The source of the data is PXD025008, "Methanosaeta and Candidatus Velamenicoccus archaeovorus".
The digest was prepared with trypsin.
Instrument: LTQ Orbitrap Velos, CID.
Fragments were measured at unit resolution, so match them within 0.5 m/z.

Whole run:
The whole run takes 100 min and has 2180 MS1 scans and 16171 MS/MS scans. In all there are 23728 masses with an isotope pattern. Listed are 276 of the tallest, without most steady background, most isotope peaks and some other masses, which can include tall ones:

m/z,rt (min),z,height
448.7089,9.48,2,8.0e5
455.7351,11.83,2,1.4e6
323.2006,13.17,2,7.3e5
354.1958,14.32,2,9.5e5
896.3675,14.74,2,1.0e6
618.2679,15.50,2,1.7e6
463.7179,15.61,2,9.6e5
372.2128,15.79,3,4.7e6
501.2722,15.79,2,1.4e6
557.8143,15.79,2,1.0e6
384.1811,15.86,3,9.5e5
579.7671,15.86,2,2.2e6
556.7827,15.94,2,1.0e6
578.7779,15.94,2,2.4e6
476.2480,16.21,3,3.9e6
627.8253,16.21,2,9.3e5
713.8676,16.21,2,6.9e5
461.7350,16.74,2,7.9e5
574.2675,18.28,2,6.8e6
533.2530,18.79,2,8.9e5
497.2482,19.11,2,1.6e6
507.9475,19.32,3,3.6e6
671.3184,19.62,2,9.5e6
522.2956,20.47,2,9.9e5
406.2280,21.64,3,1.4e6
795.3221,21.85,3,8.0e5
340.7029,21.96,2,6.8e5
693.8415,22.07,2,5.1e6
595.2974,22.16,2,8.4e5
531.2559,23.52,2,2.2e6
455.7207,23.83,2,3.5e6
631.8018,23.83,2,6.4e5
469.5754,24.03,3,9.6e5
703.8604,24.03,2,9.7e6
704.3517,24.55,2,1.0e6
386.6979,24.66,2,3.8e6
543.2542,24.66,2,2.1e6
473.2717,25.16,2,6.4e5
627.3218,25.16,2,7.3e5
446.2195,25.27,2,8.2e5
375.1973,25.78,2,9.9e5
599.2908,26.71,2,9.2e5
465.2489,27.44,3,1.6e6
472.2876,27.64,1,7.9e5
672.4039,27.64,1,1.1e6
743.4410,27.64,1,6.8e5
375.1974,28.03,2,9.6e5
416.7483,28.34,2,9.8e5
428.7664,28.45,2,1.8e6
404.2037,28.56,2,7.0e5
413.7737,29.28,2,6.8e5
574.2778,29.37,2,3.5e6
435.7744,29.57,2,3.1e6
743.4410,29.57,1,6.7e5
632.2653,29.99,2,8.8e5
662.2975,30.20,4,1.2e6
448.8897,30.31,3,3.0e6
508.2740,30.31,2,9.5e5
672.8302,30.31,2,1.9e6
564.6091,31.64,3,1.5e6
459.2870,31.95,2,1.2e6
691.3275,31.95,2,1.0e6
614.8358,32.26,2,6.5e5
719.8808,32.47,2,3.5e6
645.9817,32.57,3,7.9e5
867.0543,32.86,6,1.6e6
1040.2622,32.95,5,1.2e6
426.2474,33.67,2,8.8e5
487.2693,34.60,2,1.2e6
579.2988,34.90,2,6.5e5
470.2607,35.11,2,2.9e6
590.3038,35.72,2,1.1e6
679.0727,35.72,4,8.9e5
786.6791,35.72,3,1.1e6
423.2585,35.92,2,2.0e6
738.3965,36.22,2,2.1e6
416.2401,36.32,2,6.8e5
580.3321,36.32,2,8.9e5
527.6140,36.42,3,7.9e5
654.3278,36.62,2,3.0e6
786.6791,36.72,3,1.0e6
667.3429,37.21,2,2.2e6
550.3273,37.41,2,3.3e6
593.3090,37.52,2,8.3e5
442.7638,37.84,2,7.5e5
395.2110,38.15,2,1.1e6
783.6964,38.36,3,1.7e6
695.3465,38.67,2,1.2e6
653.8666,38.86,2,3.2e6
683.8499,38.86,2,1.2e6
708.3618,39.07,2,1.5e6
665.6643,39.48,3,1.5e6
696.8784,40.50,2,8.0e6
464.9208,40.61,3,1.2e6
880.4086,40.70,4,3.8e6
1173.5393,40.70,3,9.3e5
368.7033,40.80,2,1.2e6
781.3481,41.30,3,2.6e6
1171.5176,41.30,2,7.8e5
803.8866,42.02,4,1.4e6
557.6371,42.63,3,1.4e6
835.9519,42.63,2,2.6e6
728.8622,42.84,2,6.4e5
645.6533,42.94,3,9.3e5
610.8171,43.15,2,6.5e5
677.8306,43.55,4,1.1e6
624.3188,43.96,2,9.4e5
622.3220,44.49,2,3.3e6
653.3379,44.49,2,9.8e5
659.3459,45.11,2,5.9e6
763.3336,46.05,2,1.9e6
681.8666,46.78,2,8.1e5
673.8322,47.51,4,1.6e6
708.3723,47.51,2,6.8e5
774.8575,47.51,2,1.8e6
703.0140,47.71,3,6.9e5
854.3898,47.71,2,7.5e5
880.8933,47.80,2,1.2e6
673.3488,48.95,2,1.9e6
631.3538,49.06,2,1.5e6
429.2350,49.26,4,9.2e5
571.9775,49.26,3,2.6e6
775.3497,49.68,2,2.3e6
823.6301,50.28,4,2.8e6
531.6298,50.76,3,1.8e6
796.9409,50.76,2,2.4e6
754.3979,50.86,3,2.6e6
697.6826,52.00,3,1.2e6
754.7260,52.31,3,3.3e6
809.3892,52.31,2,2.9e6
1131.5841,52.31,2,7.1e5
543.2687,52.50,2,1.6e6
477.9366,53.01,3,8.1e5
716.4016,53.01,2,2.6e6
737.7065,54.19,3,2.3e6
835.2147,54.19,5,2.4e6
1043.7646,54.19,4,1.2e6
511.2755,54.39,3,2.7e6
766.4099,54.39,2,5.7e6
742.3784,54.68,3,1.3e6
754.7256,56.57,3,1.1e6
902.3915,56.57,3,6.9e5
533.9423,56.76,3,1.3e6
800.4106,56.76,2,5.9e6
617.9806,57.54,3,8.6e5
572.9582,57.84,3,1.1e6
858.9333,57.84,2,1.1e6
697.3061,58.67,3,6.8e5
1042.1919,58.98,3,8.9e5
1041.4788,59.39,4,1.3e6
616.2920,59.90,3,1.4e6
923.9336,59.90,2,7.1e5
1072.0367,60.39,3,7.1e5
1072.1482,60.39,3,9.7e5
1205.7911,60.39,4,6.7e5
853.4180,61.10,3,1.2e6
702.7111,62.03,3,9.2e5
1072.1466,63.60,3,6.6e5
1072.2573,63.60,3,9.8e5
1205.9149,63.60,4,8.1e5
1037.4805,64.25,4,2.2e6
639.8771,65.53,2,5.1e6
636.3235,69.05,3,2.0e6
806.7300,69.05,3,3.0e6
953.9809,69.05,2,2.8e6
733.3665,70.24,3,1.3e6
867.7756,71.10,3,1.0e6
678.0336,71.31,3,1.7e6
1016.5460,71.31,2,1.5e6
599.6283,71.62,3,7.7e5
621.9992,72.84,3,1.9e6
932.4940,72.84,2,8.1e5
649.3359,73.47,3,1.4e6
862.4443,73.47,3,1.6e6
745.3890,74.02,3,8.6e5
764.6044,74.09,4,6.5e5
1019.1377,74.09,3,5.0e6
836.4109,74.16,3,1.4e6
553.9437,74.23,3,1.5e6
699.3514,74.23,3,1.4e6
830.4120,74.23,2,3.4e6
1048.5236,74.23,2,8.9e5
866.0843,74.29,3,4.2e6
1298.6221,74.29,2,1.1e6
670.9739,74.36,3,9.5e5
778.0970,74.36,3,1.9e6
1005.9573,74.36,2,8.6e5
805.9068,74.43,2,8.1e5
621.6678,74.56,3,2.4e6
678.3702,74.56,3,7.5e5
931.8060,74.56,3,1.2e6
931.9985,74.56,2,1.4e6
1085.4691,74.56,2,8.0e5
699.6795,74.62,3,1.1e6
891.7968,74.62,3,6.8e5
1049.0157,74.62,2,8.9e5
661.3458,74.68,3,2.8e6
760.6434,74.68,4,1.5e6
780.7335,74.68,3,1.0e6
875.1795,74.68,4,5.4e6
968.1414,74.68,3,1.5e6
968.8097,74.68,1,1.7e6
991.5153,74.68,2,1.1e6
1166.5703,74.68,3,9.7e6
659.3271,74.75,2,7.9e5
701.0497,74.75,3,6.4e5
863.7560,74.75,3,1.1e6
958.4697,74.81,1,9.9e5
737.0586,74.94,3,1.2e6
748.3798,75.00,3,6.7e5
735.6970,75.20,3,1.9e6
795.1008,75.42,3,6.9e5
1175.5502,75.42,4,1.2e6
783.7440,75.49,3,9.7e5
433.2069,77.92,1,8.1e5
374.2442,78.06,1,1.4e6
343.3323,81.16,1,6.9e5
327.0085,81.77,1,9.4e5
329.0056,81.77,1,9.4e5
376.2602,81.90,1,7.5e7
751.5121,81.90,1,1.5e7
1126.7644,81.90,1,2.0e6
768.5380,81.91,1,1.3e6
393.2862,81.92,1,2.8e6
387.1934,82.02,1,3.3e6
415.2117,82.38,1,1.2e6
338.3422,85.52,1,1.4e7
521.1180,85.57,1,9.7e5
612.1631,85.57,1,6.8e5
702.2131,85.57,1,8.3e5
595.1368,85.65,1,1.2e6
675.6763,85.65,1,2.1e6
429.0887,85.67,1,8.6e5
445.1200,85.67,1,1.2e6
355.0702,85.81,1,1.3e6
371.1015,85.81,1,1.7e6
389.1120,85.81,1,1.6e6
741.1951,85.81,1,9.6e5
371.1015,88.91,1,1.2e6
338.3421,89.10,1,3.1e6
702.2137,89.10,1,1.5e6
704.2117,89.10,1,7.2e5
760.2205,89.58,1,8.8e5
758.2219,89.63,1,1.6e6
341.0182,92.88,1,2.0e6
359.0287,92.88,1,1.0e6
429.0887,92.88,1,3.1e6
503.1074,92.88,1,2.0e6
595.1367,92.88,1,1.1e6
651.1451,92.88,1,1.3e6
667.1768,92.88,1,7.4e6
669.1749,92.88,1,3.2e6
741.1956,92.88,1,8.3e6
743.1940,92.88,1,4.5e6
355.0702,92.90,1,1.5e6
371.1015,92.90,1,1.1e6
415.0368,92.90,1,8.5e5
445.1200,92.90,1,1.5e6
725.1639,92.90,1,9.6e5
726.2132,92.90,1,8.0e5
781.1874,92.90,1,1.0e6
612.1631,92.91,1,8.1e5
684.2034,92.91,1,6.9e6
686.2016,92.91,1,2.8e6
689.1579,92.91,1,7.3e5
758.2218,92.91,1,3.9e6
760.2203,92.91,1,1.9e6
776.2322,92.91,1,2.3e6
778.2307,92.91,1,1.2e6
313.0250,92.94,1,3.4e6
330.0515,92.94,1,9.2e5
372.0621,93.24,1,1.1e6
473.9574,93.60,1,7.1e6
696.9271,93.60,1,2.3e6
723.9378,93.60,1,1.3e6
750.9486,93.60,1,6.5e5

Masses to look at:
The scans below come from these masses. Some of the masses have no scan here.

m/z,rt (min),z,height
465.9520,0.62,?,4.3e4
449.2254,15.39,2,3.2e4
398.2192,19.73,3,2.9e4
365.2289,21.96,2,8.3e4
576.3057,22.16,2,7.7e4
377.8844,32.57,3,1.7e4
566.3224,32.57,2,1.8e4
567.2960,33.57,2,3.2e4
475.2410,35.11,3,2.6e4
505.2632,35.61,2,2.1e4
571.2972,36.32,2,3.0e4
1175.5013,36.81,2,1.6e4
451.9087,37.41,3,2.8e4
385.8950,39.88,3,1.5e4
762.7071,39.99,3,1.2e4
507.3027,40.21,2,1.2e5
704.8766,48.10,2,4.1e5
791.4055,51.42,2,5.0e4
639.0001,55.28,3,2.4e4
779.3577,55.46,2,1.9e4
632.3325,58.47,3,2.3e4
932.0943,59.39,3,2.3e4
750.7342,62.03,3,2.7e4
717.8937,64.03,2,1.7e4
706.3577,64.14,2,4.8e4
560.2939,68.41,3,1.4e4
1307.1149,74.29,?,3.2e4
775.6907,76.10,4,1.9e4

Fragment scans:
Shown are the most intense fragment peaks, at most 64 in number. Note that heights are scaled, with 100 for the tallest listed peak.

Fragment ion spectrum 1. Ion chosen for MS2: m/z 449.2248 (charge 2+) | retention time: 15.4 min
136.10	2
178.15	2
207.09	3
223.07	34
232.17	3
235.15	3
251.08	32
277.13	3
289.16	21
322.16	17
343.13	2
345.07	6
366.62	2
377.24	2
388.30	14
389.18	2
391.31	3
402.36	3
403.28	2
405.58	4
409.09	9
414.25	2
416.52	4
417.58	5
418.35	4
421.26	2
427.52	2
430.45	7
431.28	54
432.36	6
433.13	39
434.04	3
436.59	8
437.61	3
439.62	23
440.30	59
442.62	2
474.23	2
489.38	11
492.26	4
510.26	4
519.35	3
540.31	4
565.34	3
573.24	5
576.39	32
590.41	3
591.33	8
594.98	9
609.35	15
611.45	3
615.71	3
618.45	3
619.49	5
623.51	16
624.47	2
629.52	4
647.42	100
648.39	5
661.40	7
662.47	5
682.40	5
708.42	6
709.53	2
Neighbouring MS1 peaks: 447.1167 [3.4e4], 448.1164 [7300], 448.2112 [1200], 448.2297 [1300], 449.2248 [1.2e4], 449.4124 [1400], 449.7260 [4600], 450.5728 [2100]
Annotation: 232.17 -> y2; 289.16 -> y3; 388.30 -> y4; 489.38 -> y5; 576.39 -> y6; 647.42 -> y7; 251.08 -> b2; 322.16 -> b3; 409.09 -> b4; 510.26 -> b5; 609.35 -> b6; 391.31 -> b4-H2O; 492.26 -> b5-H2O; 591.33 -> b6-H2O; 223.07 -> a2; 440.30 -> precursor-H2O 2+; 136.10 -> Y immonium; 389.18 -> y4 isotope
Leading candidate: SYASTVGGR, 0.99

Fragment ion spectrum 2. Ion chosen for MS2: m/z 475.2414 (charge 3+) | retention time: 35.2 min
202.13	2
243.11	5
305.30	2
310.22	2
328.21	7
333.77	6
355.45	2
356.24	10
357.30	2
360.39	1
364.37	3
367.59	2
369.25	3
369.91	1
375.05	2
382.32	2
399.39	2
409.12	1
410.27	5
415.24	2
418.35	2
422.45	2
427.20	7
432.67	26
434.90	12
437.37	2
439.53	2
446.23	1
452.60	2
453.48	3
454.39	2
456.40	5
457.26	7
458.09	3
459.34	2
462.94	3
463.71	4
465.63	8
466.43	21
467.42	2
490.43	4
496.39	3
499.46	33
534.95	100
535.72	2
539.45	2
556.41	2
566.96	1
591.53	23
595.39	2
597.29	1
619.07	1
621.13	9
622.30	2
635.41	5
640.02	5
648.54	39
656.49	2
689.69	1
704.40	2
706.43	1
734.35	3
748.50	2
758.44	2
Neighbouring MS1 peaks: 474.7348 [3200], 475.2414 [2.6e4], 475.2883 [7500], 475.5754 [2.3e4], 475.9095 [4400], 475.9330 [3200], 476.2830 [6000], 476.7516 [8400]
Annotation: 369.25 -> y7 2+; 434.90 -> y8 2+; 499.46 -> y9 2+; 534.95 -> y10 2+; 591.53 -> y11 2+; 648.54 -> y12 2+; 432.67 -> y12 3+; 243.11 -> b3; 356.24 -> b4; 427.20 -> b5; 410.27 -> b5-NH3
Leading candidate: GANLAEMAGHPSLR, 0.99

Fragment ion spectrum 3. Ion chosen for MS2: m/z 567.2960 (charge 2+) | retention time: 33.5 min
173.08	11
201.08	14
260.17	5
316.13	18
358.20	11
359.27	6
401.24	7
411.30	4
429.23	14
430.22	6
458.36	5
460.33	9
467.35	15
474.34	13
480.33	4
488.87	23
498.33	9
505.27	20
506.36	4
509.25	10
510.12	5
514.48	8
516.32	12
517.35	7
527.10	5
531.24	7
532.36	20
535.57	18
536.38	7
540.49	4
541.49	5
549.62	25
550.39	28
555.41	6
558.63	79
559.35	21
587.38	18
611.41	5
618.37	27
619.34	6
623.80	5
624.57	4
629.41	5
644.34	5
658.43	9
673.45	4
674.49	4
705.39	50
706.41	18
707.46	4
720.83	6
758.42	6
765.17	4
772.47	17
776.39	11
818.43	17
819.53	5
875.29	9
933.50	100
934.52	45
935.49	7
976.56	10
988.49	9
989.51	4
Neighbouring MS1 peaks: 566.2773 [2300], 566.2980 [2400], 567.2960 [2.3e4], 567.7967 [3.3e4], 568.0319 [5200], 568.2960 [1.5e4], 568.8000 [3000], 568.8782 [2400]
Annotation: 358.20 -> y3; 505.27 -> y4; 618.37 -> y5; 705.39 -> y6; 818.43 -> y7; 933.50 -> y8; 467.35 -> y8 2+; 201.08 -> b2; 316.13 -> b3; 429.23 -> b4; 516.32 -> b5; 629.41 -> b6; 776.39 -> b7; 411.30 -> b4-H2O; 498.33 -> b5-H2O; 611.41 -> b6-H2O; 758.42 -> b7-H2O; 173.08 -> a2; 401.24 -> a4; 558.63 -> precursor-H2O 2+; 506.36 -> y4 isotope; 619.34 -> y5 isotope; 706.41 -> y6 isotope; 819.53 -> y7 isotope; 934.52 -> y8 isotope
Leading candidate: TVDLSLM[Oxidation]NPK, 0.99

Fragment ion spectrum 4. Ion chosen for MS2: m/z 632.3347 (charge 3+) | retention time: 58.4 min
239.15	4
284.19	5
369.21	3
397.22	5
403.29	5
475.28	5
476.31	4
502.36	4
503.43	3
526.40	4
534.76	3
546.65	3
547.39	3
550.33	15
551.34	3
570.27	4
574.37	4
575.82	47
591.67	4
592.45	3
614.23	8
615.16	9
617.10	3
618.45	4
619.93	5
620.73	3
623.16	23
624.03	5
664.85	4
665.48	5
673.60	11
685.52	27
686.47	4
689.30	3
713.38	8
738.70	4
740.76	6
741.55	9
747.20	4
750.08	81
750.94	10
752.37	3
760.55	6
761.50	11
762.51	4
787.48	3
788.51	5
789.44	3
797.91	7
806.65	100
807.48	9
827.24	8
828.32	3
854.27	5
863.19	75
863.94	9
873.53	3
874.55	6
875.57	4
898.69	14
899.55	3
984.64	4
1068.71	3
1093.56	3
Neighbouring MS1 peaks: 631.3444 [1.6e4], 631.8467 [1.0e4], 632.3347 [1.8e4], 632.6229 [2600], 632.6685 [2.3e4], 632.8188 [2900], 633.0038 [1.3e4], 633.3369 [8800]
Annotation: 403.29 -> y3; 550.33 -> y4; 713.38 -> y5; 827.24 -> y6; 685.52 -> y11 2+; 750.08 -> y12 2+; 806.65 -> y13 2+; 863.19 -> y14 2+; 575.82 -> y14 3+; 898.69 -> y15 2+; 284.19 -> b3; 397.22 -> b4; 1068.71 -> b10; 673.60 -> b12 2+; 623.16 -> b6-H2O; 551.34 -> y4 isotope; 624.03 -> b6-H2O isotope; 828.32 -> y6 isotope
Leading candidate: VAILEDGKLENYFVER, 0.99

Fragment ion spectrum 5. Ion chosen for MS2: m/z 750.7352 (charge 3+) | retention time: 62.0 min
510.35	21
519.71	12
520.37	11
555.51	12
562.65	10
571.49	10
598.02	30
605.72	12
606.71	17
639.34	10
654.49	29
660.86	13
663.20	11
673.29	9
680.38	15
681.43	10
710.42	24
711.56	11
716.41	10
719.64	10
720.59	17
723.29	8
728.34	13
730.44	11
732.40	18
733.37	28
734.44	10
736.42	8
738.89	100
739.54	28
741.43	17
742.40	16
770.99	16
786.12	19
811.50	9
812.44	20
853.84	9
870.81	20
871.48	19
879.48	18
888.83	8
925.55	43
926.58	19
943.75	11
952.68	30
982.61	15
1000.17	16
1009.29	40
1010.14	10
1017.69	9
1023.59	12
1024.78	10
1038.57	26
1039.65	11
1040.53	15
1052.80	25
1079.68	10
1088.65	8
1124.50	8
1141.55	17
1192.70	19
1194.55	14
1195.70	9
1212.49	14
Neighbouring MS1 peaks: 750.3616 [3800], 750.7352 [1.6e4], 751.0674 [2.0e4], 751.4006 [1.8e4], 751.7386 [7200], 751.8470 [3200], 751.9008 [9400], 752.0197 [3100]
Annotation: 510.35 -> y4; 639.34 -> y5; 710.42 -> y6; 811.50 -> y7; 1040.53 -> y9; 1141.55 -> y10; 571.49 -> y10 2+; 1212.49 -> y11; 606.71 -> y11 2+; 812.44 -> b8; 1038.57 -> b10; 555.51 -> b11 2+; 720.59 -> b14 2+; 770.99 -> b15 2+; 952.68 -> b18 2+; 1009.29 -> b19 2+; 598.02 -> y11-H2O 2+; 680.38 -> b7-NH3; 1192.70 -> b12-H2O; 654.49 -> b13-H2O 2+ or y12-H2O 2+; 925.55 -> b9 or y8; 1052.80 -> b20 2+ or y20-H2O 2+; 711.56 -> y6 isotope; 1039.65 -> b10 isotope
Leading candidate: KLVDAGLDIIATDNTAEYLSK, 0.99

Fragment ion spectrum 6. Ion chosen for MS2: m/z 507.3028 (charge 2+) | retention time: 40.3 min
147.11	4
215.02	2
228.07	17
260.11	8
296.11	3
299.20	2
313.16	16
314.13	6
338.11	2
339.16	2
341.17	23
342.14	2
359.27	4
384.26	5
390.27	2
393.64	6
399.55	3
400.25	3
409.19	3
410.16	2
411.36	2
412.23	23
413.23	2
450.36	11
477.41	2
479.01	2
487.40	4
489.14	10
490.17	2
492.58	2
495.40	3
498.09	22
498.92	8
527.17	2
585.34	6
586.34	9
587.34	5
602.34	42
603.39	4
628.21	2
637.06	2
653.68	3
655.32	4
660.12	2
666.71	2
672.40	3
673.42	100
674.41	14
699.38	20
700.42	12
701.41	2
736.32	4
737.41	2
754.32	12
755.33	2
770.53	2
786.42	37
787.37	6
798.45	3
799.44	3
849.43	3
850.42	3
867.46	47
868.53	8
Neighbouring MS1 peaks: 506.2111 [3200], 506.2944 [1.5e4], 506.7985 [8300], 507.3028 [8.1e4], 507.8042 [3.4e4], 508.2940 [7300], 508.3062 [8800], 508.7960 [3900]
Annotation: 147.11 -> y1; 260.11 -> y2; 602.34 -> y5; 673.42 -> y6; 341.17 -> b4; 412.23 -> b5; 754.32 -> b8; 867.46 -> b9; 585.34 -> y5-NH3; 655.32 -> y6-H2O; 736.32 -> b8-H2O; 849.43 -> b9-H2O; 313.16 -> a4; 498.09 -> precursor-H2O 2+; 413.23 -> b5 isotope; 603.39 -> y5 isotope; 674.41 -> y6 isotope; 755.33 -> b8 isotope; 868.53 -> b9 isotope
Leading candidate: EGGPAKITLK, 0.65

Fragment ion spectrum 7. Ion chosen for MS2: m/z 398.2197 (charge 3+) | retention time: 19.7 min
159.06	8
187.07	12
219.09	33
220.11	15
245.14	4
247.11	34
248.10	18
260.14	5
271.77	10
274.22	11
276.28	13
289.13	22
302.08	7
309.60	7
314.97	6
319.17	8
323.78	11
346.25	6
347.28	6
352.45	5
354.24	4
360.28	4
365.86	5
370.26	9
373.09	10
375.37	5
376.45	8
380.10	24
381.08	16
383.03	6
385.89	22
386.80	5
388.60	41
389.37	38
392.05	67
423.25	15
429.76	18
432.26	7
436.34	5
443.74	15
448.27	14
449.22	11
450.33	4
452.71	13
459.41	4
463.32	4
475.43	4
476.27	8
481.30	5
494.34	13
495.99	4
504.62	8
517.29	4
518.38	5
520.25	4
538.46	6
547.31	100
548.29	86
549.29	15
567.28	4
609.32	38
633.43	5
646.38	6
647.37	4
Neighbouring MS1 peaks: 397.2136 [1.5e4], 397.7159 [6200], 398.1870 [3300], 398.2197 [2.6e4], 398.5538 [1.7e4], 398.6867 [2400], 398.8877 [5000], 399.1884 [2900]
Annotation: 276.28 -> y2; 375.37 -> y3; 432.26 -> y4; 448.27 -> b4; 274.22 -> y5 2+ or b5 2+; 323.78 -> y6 2+ or b6 2+
Leading candidate: VNHPVVDGVTR, 0.95

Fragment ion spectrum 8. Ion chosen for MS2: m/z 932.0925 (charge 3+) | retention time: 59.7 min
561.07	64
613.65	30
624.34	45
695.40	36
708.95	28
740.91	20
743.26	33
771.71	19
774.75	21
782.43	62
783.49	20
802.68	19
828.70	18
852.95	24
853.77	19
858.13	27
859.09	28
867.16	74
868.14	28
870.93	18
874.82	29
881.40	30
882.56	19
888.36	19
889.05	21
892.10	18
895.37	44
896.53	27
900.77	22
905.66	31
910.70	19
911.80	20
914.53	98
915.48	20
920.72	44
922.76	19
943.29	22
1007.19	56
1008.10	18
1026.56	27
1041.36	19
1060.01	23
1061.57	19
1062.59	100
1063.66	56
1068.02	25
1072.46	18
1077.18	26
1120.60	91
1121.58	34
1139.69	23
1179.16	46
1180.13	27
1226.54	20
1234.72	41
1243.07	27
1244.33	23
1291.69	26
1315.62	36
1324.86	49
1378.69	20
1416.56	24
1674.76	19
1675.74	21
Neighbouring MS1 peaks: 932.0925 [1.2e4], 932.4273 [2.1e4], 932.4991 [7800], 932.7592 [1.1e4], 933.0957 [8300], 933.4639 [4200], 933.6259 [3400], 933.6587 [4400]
Annotation: 624.34 -> y4; 695.40 -> y5; 782.43 -> y6; 895.37 -> y7; 1120.60 -> y9; 561.07 -> y9 2+; 1234.72 -> y10; 1291.69 -> y11; 1378.69 -> y12; 1026.56 -> y19 2+; 743.26 -> b6; 943.29 -> b8; 1072.46 -> b9; 1315.62 -> b12; 1416.56 -> b13; 708.95 -> b13 2+; 1674.76 -> b16; 1007.19 -> b19 2+; 1179.16 -> b22 2+; 1243.07 -> b23 2+; 1324.86 -> b24 2+; 852.95 -> y16-H2O 2+; 1226.54 -> b11-H2O; 1077.18 -> b21-H2O 2+; 783.49 -> y6 isotope; 896.53 -> y7 isotope; 1121.58 -> y9 isotope; 1675.74 -> b16 isotope
Leading candidate: MSTYM[Oxidation]LAEETAATSGNPQLSAWQYK, 0.60; M[Oxidation]STYMLAEETAATSGNPQLSAWQYK, 0.40

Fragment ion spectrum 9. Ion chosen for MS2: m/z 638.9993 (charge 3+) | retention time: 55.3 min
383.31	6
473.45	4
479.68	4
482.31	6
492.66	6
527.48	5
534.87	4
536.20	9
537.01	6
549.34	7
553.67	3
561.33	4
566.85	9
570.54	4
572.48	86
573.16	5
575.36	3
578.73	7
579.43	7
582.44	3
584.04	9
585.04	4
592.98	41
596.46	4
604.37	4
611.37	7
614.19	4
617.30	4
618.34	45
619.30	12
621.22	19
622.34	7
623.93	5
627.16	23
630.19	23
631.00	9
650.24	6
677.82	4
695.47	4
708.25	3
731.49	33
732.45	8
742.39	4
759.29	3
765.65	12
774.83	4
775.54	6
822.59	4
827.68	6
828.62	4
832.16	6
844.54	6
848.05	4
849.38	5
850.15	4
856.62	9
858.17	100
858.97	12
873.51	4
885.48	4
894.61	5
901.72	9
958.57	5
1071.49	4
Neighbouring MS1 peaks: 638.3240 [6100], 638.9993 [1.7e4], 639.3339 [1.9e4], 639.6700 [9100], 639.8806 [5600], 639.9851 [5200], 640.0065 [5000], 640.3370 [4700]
Annotation: 561.33 -> y5; 618.34 -> y6; 731.49 -> y7; 844.54 -> y8; 958.57 -> y9; 858.17 -> y16 2+; 572.48 -> y16 3+; 901.72 -> y17 2+; 1071.49 -> b10; 592.98 -> b11 2+; 742.39 -> b14 2+; 856.62 -> b16 2+; 584.04 -> b11-H2O 2+; 536.20 -> b10 2+ or y10-H2O 2+; 619.30 -> y6 isotope; 732.45 -> y7 isotope
Leading candidate: ISPEKAEAMNILGEVEGK, 0.99

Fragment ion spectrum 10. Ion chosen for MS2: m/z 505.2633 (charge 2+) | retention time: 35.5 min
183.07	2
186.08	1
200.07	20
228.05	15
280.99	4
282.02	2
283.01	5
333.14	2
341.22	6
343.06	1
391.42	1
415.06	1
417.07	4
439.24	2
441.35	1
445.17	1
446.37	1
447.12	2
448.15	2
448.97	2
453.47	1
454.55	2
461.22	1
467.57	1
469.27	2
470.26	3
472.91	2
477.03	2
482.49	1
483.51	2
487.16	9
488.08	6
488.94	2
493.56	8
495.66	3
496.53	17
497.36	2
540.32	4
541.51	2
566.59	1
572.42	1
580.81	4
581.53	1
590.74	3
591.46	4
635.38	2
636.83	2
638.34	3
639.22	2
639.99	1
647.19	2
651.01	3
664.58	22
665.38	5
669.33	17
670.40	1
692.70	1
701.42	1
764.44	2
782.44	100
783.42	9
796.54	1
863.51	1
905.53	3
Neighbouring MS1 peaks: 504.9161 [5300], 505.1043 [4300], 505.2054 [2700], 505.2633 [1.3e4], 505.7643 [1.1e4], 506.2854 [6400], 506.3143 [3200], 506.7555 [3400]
Annotation: 540.32 -> y4; 669.33 -> y5; 782.44 -> y6; 448.15 -> y7 2+; 228.05 -> b2; 341.22 -> b3; 470.26 -> b4; 764.44 -> y6-H2O; 200.07 -> a2; 496.53 -> precursor-H2O 2+; 670.40 -> y5 isotope; 783.42 -> y6 isotope
Leading candidate: NILETYEK, 0.99

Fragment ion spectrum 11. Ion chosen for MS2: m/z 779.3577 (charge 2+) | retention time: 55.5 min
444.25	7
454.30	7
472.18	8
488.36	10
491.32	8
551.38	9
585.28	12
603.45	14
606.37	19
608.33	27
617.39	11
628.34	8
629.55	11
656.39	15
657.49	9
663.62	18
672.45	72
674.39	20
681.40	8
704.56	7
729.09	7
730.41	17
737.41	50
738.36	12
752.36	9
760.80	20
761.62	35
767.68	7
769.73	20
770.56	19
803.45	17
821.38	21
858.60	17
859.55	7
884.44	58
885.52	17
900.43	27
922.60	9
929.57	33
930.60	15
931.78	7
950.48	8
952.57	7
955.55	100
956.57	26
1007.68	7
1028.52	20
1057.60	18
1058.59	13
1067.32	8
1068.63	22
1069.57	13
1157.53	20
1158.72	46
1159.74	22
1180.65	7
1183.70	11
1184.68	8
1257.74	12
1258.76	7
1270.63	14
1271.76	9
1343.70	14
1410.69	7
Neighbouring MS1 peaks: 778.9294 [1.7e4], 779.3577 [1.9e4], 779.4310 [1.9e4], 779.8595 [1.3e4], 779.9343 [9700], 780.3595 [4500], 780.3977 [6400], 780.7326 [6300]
Annotation: 491.32 -> y5; 606.37 -> y6; 737.41 -> y7; 884.44 -> y8; 955.55 -> y9; 1068.63 -> y10; 1183.70 -> y11; 1270.63 -> y12; 729.09 -> y14 2+; 603.45 -> b6; 674.39 -> b7; 821.38 -> b8; 952.57 -> b9; 1180.65 -> b11; 472.18 -> b5-H2O; 585.28 -> b6-H2O; 656.39 -> b7-H2O; 803.45 -> b8-H2O; 738.36 -> y7 isotope; 885.52 -> y8 isotope; 956.57 -> y9 isotope; 1069.57 -> y10 isotope; 1184.68 -> y11 isotope; 1271.76 -> y12 isotope
Leading candidate: TGESDIAFMDLSSGK, 0.99

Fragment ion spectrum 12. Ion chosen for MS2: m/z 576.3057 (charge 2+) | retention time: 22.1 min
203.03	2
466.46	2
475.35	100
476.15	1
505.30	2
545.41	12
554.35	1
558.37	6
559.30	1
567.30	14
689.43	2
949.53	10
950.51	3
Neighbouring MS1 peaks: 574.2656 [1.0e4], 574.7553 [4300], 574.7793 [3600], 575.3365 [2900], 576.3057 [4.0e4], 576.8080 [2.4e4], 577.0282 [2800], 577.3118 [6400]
Annotation: 505.30 -> y4; 949.53 -> y8; 475.35 -> y8 2+; 203.03 -> b2; 466.46 -> y8-H2O 2+; 567.30 -> precursor-H2O 2+; 950.51 -> y8 isotope
Leading candidate: TTPYIAQTTR, 0.90

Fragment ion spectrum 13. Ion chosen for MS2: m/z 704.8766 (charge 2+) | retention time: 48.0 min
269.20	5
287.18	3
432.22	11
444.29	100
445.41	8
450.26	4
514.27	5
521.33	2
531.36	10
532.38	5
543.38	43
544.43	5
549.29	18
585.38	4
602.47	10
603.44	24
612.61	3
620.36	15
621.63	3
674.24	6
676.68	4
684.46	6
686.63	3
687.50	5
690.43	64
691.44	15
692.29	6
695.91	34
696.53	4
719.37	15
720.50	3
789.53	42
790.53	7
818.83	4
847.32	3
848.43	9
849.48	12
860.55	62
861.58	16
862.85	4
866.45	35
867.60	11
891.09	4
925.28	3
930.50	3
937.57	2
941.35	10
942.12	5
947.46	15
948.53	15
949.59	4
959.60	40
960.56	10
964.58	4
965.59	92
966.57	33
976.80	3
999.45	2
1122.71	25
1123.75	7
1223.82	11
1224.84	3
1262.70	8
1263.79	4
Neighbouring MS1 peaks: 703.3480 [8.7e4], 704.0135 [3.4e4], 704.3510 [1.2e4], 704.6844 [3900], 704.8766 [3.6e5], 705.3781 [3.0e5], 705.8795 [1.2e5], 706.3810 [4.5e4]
Annotation: 444.29 -> y4; 543.38 -> y5; 690.43 -> y6; 789.53 -> y7; 860.55 -> y8; 959.60 -> y9; 1122.71 -> y10; 1223.82 -> y11; 612.61 -> y11 2+; 287.18 -> b3; 450.26 -> b4; 549.29 -> b5; 620.36 -> b6; 719.37 -> b7; 866.45 -> b8; 965.59 -> b9; 1262.70 -> b12; 269.20 -> b3-H2O; 432.22 -> b4-H2O; 531.36 -> b5-H2O; 602.47 -> b6-H2O; 848.43 -> b8-H2O; 849.48 -> b8-NH3; 947.46 -> b9-H2O; 948.53 -> b9-NH3; 521.33 -> a5; 937.57 -> a9; 603.44 -> y11-H2O 2+ or b6-NH3; 695.91 -> precursor-H2O 2+; 445.41 -> y4 isotope; 544.43 -> y5 isotope; 691.44 -> y6 isotope; 720.50 -> b7 isotope; 790.53 -> y7 isotope; 861.58 -> y8 isotope; 867.60 -> b8 isotope; 949.59 -> b9-NH3 isotope; 960.56 -> y9 isotope; 966.57 -> b9 isotope; 1123.75 -> y10 isotope; 1224.84 -> y11 isotope; 1263.79 -> b12 isotope
Leading candidate: NATYVAVFVPAEK, 0.99

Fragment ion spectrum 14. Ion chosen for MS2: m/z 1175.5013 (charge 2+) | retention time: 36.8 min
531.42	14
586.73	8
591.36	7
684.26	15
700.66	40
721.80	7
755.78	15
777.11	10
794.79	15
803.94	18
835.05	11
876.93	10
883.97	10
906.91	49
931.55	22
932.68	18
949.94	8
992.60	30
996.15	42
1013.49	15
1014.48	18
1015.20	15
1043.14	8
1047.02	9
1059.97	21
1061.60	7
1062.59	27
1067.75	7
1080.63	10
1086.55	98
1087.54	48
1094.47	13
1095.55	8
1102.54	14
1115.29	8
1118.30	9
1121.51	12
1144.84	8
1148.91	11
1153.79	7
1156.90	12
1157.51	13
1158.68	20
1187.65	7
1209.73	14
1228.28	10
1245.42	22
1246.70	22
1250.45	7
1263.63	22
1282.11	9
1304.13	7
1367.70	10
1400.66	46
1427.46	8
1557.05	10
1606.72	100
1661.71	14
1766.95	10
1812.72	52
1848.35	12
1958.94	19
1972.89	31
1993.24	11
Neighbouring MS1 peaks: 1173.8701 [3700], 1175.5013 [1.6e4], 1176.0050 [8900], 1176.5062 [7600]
Annotation: none
Leading candidate: none found

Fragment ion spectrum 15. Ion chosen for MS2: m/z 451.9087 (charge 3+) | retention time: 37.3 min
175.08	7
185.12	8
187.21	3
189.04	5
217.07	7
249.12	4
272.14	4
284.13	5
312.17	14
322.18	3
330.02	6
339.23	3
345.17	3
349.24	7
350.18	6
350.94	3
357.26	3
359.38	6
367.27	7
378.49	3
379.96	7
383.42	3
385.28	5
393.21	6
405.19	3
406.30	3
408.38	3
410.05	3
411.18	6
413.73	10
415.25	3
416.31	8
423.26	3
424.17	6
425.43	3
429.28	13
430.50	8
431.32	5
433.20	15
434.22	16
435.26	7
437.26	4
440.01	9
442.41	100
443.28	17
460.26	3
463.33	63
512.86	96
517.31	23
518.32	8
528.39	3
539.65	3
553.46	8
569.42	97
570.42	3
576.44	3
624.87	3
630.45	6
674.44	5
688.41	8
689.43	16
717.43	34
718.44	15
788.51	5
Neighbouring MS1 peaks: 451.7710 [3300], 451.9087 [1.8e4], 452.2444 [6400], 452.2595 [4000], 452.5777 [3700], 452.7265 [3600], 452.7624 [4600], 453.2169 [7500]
Annotation: 175.08 -> y1; 463.33 -> y8 2+; 512.86 -> y9 2+; 569.42 -> y10 2+; 217.07 -> b2; 330.02 -> b3; 528.39 -> b5; 312.17 -> b3-H2O; 189.04 -> a2; 413.73 -> y7 2+ or y11 3+; 429.28 -> b4 or b8 2+
Leading candidate: DTLVVESLNHAR, 0.99

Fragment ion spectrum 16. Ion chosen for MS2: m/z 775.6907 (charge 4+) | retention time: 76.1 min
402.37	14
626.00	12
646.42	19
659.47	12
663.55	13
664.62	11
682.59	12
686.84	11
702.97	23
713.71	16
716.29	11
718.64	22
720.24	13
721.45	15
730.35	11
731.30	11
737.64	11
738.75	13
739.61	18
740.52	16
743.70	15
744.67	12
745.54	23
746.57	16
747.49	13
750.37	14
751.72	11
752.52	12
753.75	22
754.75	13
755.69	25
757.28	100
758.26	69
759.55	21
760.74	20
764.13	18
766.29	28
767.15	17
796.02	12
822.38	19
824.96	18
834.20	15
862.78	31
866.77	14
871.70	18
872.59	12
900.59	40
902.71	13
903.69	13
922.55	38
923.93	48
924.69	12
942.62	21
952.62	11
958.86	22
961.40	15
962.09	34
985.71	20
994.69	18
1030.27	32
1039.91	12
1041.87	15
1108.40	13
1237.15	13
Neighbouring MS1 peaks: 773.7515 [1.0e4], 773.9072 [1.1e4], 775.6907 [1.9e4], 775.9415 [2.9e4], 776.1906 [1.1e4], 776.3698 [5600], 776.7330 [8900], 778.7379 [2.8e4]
Annotation: 402.37 -> y4; 871.70 -> y8; 942.62 -> y9; 755.69 -> y15 2+; 682.59 -> b14 2+; 902.71 -> b18 2+; 994.69 -> b20 2+; 1030.27 -> b21 2+; 796.02 -> b16 2+ or y16-H2O 2+; 872.59 -> y8 isotope
Leading candidate: IITTPHLGASTAEAQVNVALAVADQILAIAK, 0.90

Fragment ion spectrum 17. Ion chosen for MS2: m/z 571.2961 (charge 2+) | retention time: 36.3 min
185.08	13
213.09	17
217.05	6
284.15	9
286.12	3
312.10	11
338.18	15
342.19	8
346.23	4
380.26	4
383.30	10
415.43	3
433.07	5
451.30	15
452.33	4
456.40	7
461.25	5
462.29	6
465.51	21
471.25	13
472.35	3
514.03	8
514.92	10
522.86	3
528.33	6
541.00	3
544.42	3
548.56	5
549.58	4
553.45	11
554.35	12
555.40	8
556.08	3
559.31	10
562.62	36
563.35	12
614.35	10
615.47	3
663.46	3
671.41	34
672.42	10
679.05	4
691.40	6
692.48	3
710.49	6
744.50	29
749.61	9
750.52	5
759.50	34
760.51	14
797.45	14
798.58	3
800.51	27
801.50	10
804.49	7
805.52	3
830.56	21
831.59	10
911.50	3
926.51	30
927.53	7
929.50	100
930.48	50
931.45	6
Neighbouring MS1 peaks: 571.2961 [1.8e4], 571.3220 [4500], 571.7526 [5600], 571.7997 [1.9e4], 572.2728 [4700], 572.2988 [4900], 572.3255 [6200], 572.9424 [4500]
Annotation: 338.18 -> y2; 451.30 -> y3; 614.35 -> y4; 671.41 -> y5; 800.51 -> y6; 929.50 -> y7; 465.51 -> y7 2+; 514.92 -> y8 2+; 213.09 -> b2; 342.19 -> b3; 471.25 -> b4; 528.33 -> b5; 691.40 -> b6; 804.49 -> b7; 911.50 -> y7-H2O; 185.08 -> a2; 562.62 -> precursor-H2O 2+; 452.33 -> y3 isotope; 472.35 -> b4 isotope; 615.47 -> y4 isotope; 672.42 -> y5 isotope; 692.48 -> b6 isotope; 801.50 -> y6 isotope; 805.52 -> b7 isotope; 930.48 -> y7 isotope
Leading candidate: LVEEGYIYR, 0.99

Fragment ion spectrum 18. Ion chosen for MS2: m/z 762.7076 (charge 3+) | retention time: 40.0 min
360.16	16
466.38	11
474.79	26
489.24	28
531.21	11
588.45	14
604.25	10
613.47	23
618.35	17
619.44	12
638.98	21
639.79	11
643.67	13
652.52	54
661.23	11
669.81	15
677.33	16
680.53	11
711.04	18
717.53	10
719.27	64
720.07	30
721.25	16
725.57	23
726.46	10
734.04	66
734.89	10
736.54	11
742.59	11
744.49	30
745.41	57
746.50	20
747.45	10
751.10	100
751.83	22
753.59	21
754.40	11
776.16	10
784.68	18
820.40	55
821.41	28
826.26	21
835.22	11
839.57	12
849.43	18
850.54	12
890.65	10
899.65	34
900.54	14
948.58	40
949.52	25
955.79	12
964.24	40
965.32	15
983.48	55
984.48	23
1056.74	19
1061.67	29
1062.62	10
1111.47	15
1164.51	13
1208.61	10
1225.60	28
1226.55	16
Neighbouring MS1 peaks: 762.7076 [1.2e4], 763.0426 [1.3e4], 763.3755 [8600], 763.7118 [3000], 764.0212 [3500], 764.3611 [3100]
Annotation: 489.24 -> y4; 618.35 -> y5; 719.27 -> y6; 820.40 -> y7; 983.48 -> y8; 1111.47 -> y9; 1225.60 -> y10; 613.47 -> y10 2+; 669.81 -> y11 2+; 849.43 -> b7; 948.58 -> b8; 474.79 -> b8 2+; 1061.67 -> b9; 588.45 -> b10 2+; 652.52 -> b11 2+; 734.04 -> b12 2+; 784.68 -> b13 2+; 835.22 -> b14 2+; 899.65 -> b15 2+; 964.24 -> b16 2+; 1056.74 -> b18 2+; 890.65 -> b15-H2O 2+; 360.16 -> y3 or y6 2+; 720.07 -> y6 isotope; 821.41 -> y7 isotope; 850.54 -> b7 isotope; 949.52 -> b8 isotope; 984.48 -> y8 isotope; 1062.62 -> b9 isotope; 1226.55 -> y10 isotope
Leading candidate: IHENNLQVINQYTTEEGQR, 0.99

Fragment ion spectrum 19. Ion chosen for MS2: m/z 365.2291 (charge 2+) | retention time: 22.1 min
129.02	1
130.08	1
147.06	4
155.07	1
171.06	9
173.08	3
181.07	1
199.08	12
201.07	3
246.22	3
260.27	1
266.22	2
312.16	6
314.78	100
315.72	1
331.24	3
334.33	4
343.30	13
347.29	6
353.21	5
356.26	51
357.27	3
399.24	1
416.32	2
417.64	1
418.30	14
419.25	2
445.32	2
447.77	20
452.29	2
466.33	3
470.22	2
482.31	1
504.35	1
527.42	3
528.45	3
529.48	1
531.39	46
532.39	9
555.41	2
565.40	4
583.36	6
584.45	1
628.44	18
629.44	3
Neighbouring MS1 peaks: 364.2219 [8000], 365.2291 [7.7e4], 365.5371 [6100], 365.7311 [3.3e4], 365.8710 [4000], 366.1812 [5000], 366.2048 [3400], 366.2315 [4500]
Annotation: 147.06 -> y1; 331.24 -> y3; 418.30 -> y4; 531.39 -> y5; 266.22 -> y5 2+; 628.44 -> y6; 314.78 -> y6 2+; 199.08 -> b2; 312.16 -> b3; 583.36 -> b6; 565.40 -> b6-H2O; 171.06 -> a2; 356.26 -> precursor-H2O 2+; 419.25 -> y4 isotope; 532.39 -> y5 isotope; 584.45 -> b6 isotope; 629.44 -> y6 isotope
Leading candidate: TPLSAIK, 0.99

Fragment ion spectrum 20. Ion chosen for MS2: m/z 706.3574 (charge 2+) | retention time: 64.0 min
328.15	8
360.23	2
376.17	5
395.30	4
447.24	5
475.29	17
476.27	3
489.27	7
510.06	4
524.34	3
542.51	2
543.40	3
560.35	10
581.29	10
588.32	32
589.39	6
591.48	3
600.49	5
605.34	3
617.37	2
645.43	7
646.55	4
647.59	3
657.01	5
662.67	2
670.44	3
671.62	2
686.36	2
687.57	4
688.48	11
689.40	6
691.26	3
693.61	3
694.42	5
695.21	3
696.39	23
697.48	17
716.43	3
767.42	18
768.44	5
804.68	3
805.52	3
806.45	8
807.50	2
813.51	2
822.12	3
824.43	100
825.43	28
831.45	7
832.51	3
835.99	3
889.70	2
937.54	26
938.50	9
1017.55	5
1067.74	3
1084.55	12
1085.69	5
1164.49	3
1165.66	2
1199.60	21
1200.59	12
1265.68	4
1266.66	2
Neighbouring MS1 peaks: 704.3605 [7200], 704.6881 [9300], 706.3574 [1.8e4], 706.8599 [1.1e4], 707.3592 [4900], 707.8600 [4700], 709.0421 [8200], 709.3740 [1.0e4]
Annotation: 395.30 -> y3; 524.34 -> y4; 581.29 -> y5; 696.39 -> y6; 767.42 -> y7; 824.43 -> y8; 937.54 -> y9; 1084.55 -> y10; 1199.60 -> y11; 328.15 -> b3; 475.29 -> b4; 588.32 -> b5; 645.43 -> b6; 716.43 -> b7; 831.45 -> b8; 1017.55 -> b10; 1265.68 -> b12; 806.45 -> y8-H2O; 813.51 -> b8-H2O; 447.24 -> a4; 560.35 -> a5; 617.37 -> a6; 688.48 -> a7; 476.27 -> b4 isotope; 589.39 -> b5 isotope; 646.55 -> b6 isotope; 768.44 -> y7 isotope; 807.50 -> y8-H2O isotope; 825.43 -> y8 isotope; 832.51 -> b8 isotope; 938.50 -> y9 isotope; 1085.69 -> y10 isotope; 1200.59 -> y11 isotope; 1266.66 -> b12 isotope
Leading candidate: VLDFLGADGEFTK, 0.99

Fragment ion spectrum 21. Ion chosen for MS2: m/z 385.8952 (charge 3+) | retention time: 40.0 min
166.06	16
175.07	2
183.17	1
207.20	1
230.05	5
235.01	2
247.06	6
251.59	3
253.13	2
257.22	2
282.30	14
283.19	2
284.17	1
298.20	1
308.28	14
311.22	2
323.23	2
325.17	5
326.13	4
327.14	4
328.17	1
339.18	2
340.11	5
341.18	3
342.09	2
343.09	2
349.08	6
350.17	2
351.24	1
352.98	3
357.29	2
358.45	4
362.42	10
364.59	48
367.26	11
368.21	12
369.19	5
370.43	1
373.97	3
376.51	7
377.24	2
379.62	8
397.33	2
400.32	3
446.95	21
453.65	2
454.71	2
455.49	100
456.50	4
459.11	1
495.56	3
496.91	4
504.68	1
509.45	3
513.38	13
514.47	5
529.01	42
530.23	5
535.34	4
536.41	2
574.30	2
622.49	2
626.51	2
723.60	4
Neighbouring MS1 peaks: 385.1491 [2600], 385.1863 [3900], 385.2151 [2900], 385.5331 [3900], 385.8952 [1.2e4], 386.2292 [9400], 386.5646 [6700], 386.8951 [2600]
Annotation: 400.32 -> y3; 513.38 -> y4; 723.60 -> y6; 362.42 -> y6 2+; 455.49 -> y7 2+; 529.01 -> y8 2+; 247.06 -> b2; 514.47 -> y4 isotope
Leading candidate: VM[Oxidation]WPIIRPK, 0.99

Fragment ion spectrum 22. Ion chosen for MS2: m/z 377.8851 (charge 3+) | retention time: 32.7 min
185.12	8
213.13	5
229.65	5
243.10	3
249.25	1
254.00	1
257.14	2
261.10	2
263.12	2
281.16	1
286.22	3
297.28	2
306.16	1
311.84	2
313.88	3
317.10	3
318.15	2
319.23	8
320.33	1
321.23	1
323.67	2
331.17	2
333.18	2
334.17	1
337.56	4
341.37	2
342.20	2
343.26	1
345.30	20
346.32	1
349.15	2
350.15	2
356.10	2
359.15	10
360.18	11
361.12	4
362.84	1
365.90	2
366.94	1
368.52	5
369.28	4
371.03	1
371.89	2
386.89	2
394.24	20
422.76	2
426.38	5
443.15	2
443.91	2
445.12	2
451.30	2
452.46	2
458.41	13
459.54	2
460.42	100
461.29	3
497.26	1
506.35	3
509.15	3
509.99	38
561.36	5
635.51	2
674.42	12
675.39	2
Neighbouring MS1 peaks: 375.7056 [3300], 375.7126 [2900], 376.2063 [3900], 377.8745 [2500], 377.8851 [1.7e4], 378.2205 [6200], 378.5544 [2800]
Annotation: 458.41 -> y4; 286.22 -> y5 2+; 561.36 -> b5; 674.42 -> b6; 345.30 -> y3 or b3; 394.24 -> y7 2+ or b7 2+; 459.54 -> y4 isotope; 675.39 -> b6 isotope
Leading candidate: KSESELLGLR, 0.85

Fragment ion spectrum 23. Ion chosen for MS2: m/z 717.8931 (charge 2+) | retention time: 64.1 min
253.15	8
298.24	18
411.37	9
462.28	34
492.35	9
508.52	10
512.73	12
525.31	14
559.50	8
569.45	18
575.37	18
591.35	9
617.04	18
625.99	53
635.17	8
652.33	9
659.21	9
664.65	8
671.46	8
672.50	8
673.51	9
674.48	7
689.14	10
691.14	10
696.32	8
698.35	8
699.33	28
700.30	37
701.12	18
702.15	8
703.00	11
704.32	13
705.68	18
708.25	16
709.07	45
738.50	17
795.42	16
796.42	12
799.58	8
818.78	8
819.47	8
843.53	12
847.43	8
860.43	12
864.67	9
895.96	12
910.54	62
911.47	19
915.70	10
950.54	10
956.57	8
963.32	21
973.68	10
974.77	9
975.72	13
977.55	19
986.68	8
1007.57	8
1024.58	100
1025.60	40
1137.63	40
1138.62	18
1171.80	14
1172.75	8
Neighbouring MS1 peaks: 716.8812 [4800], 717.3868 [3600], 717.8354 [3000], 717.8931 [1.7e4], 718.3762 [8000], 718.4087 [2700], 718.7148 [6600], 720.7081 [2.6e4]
Annotation: 462.28 -> y4; 575.37 -> y5; 738.50 -> y6; 795.42 -> y7; 910.54 -> y8; 1024.58 -> y9; 1137.63 -> y10; 569.45 -> y10 2+; 625.99 -> y11 2+; 298.24 -> b3; 411.37 -> b4; 525.31 -> b5; 860.43 -> b8; 973.68 -> b9; 843.53 -> b8-NH3; 956.57 -> b9-NH3; 709.07 -> precursor-H2O 2+; 911.47 -> y8 isotope; 1025.60 -> y9 isotope; 1138.62 -> y10 isotope
Leading candidate: IAILNN[Deamidated]GYLGMVR, 0.95

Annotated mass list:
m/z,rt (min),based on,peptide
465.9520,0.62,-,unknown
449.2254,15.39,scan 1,SYASTVGGR
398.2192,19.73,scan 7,VNHPVVDGVTR
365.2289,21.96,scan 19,TPLSAIK
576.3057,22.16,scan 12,TTPYIAQTTR
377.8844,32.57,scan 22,KSESELLGLR
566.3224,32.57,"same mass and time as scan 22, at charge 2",KSESELLGLR
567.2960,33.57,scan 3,TVDLSLM[Oxidation]NPK
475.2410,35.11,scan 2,GANLAEMAGHPSLR
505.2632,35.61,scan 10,NILETYEK
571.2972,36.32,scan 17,LVEEGYIYR
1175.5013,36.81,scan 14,unknown
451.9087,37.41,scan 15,DTLVVESLNHAR
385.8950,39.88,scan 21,VM[Oxidation]WPIIRPK
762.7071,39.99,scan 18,IHENNLQVINQYTTEEGQR
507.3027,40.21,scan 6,EGGPAKITLK (uncertain)
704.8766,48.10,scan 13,NATYVAVFVPAEK
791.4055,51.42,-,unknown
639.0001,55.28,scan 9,ISPEKAEAMNILGEVEGK
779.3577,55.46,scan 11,TGESDIAFMDLSSGK
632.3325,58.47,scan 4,VAILEDGKLENYFVER
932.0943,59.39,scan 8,MSTYM[Oxidation]LAEETAATSGNPQLSAWQYK (site uncertain)
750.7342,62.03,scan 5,KLVDAGLDIIATDNTAEYLSK
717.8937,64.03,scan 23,IAILNN[Deamidated]GYLGMVR
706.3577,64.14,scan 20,VLDFLGADGEFTK
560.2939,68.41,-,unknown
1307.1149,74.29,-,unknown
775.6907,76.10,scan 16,IITTPHLGASTAEAQVNVALAVADQILAIAK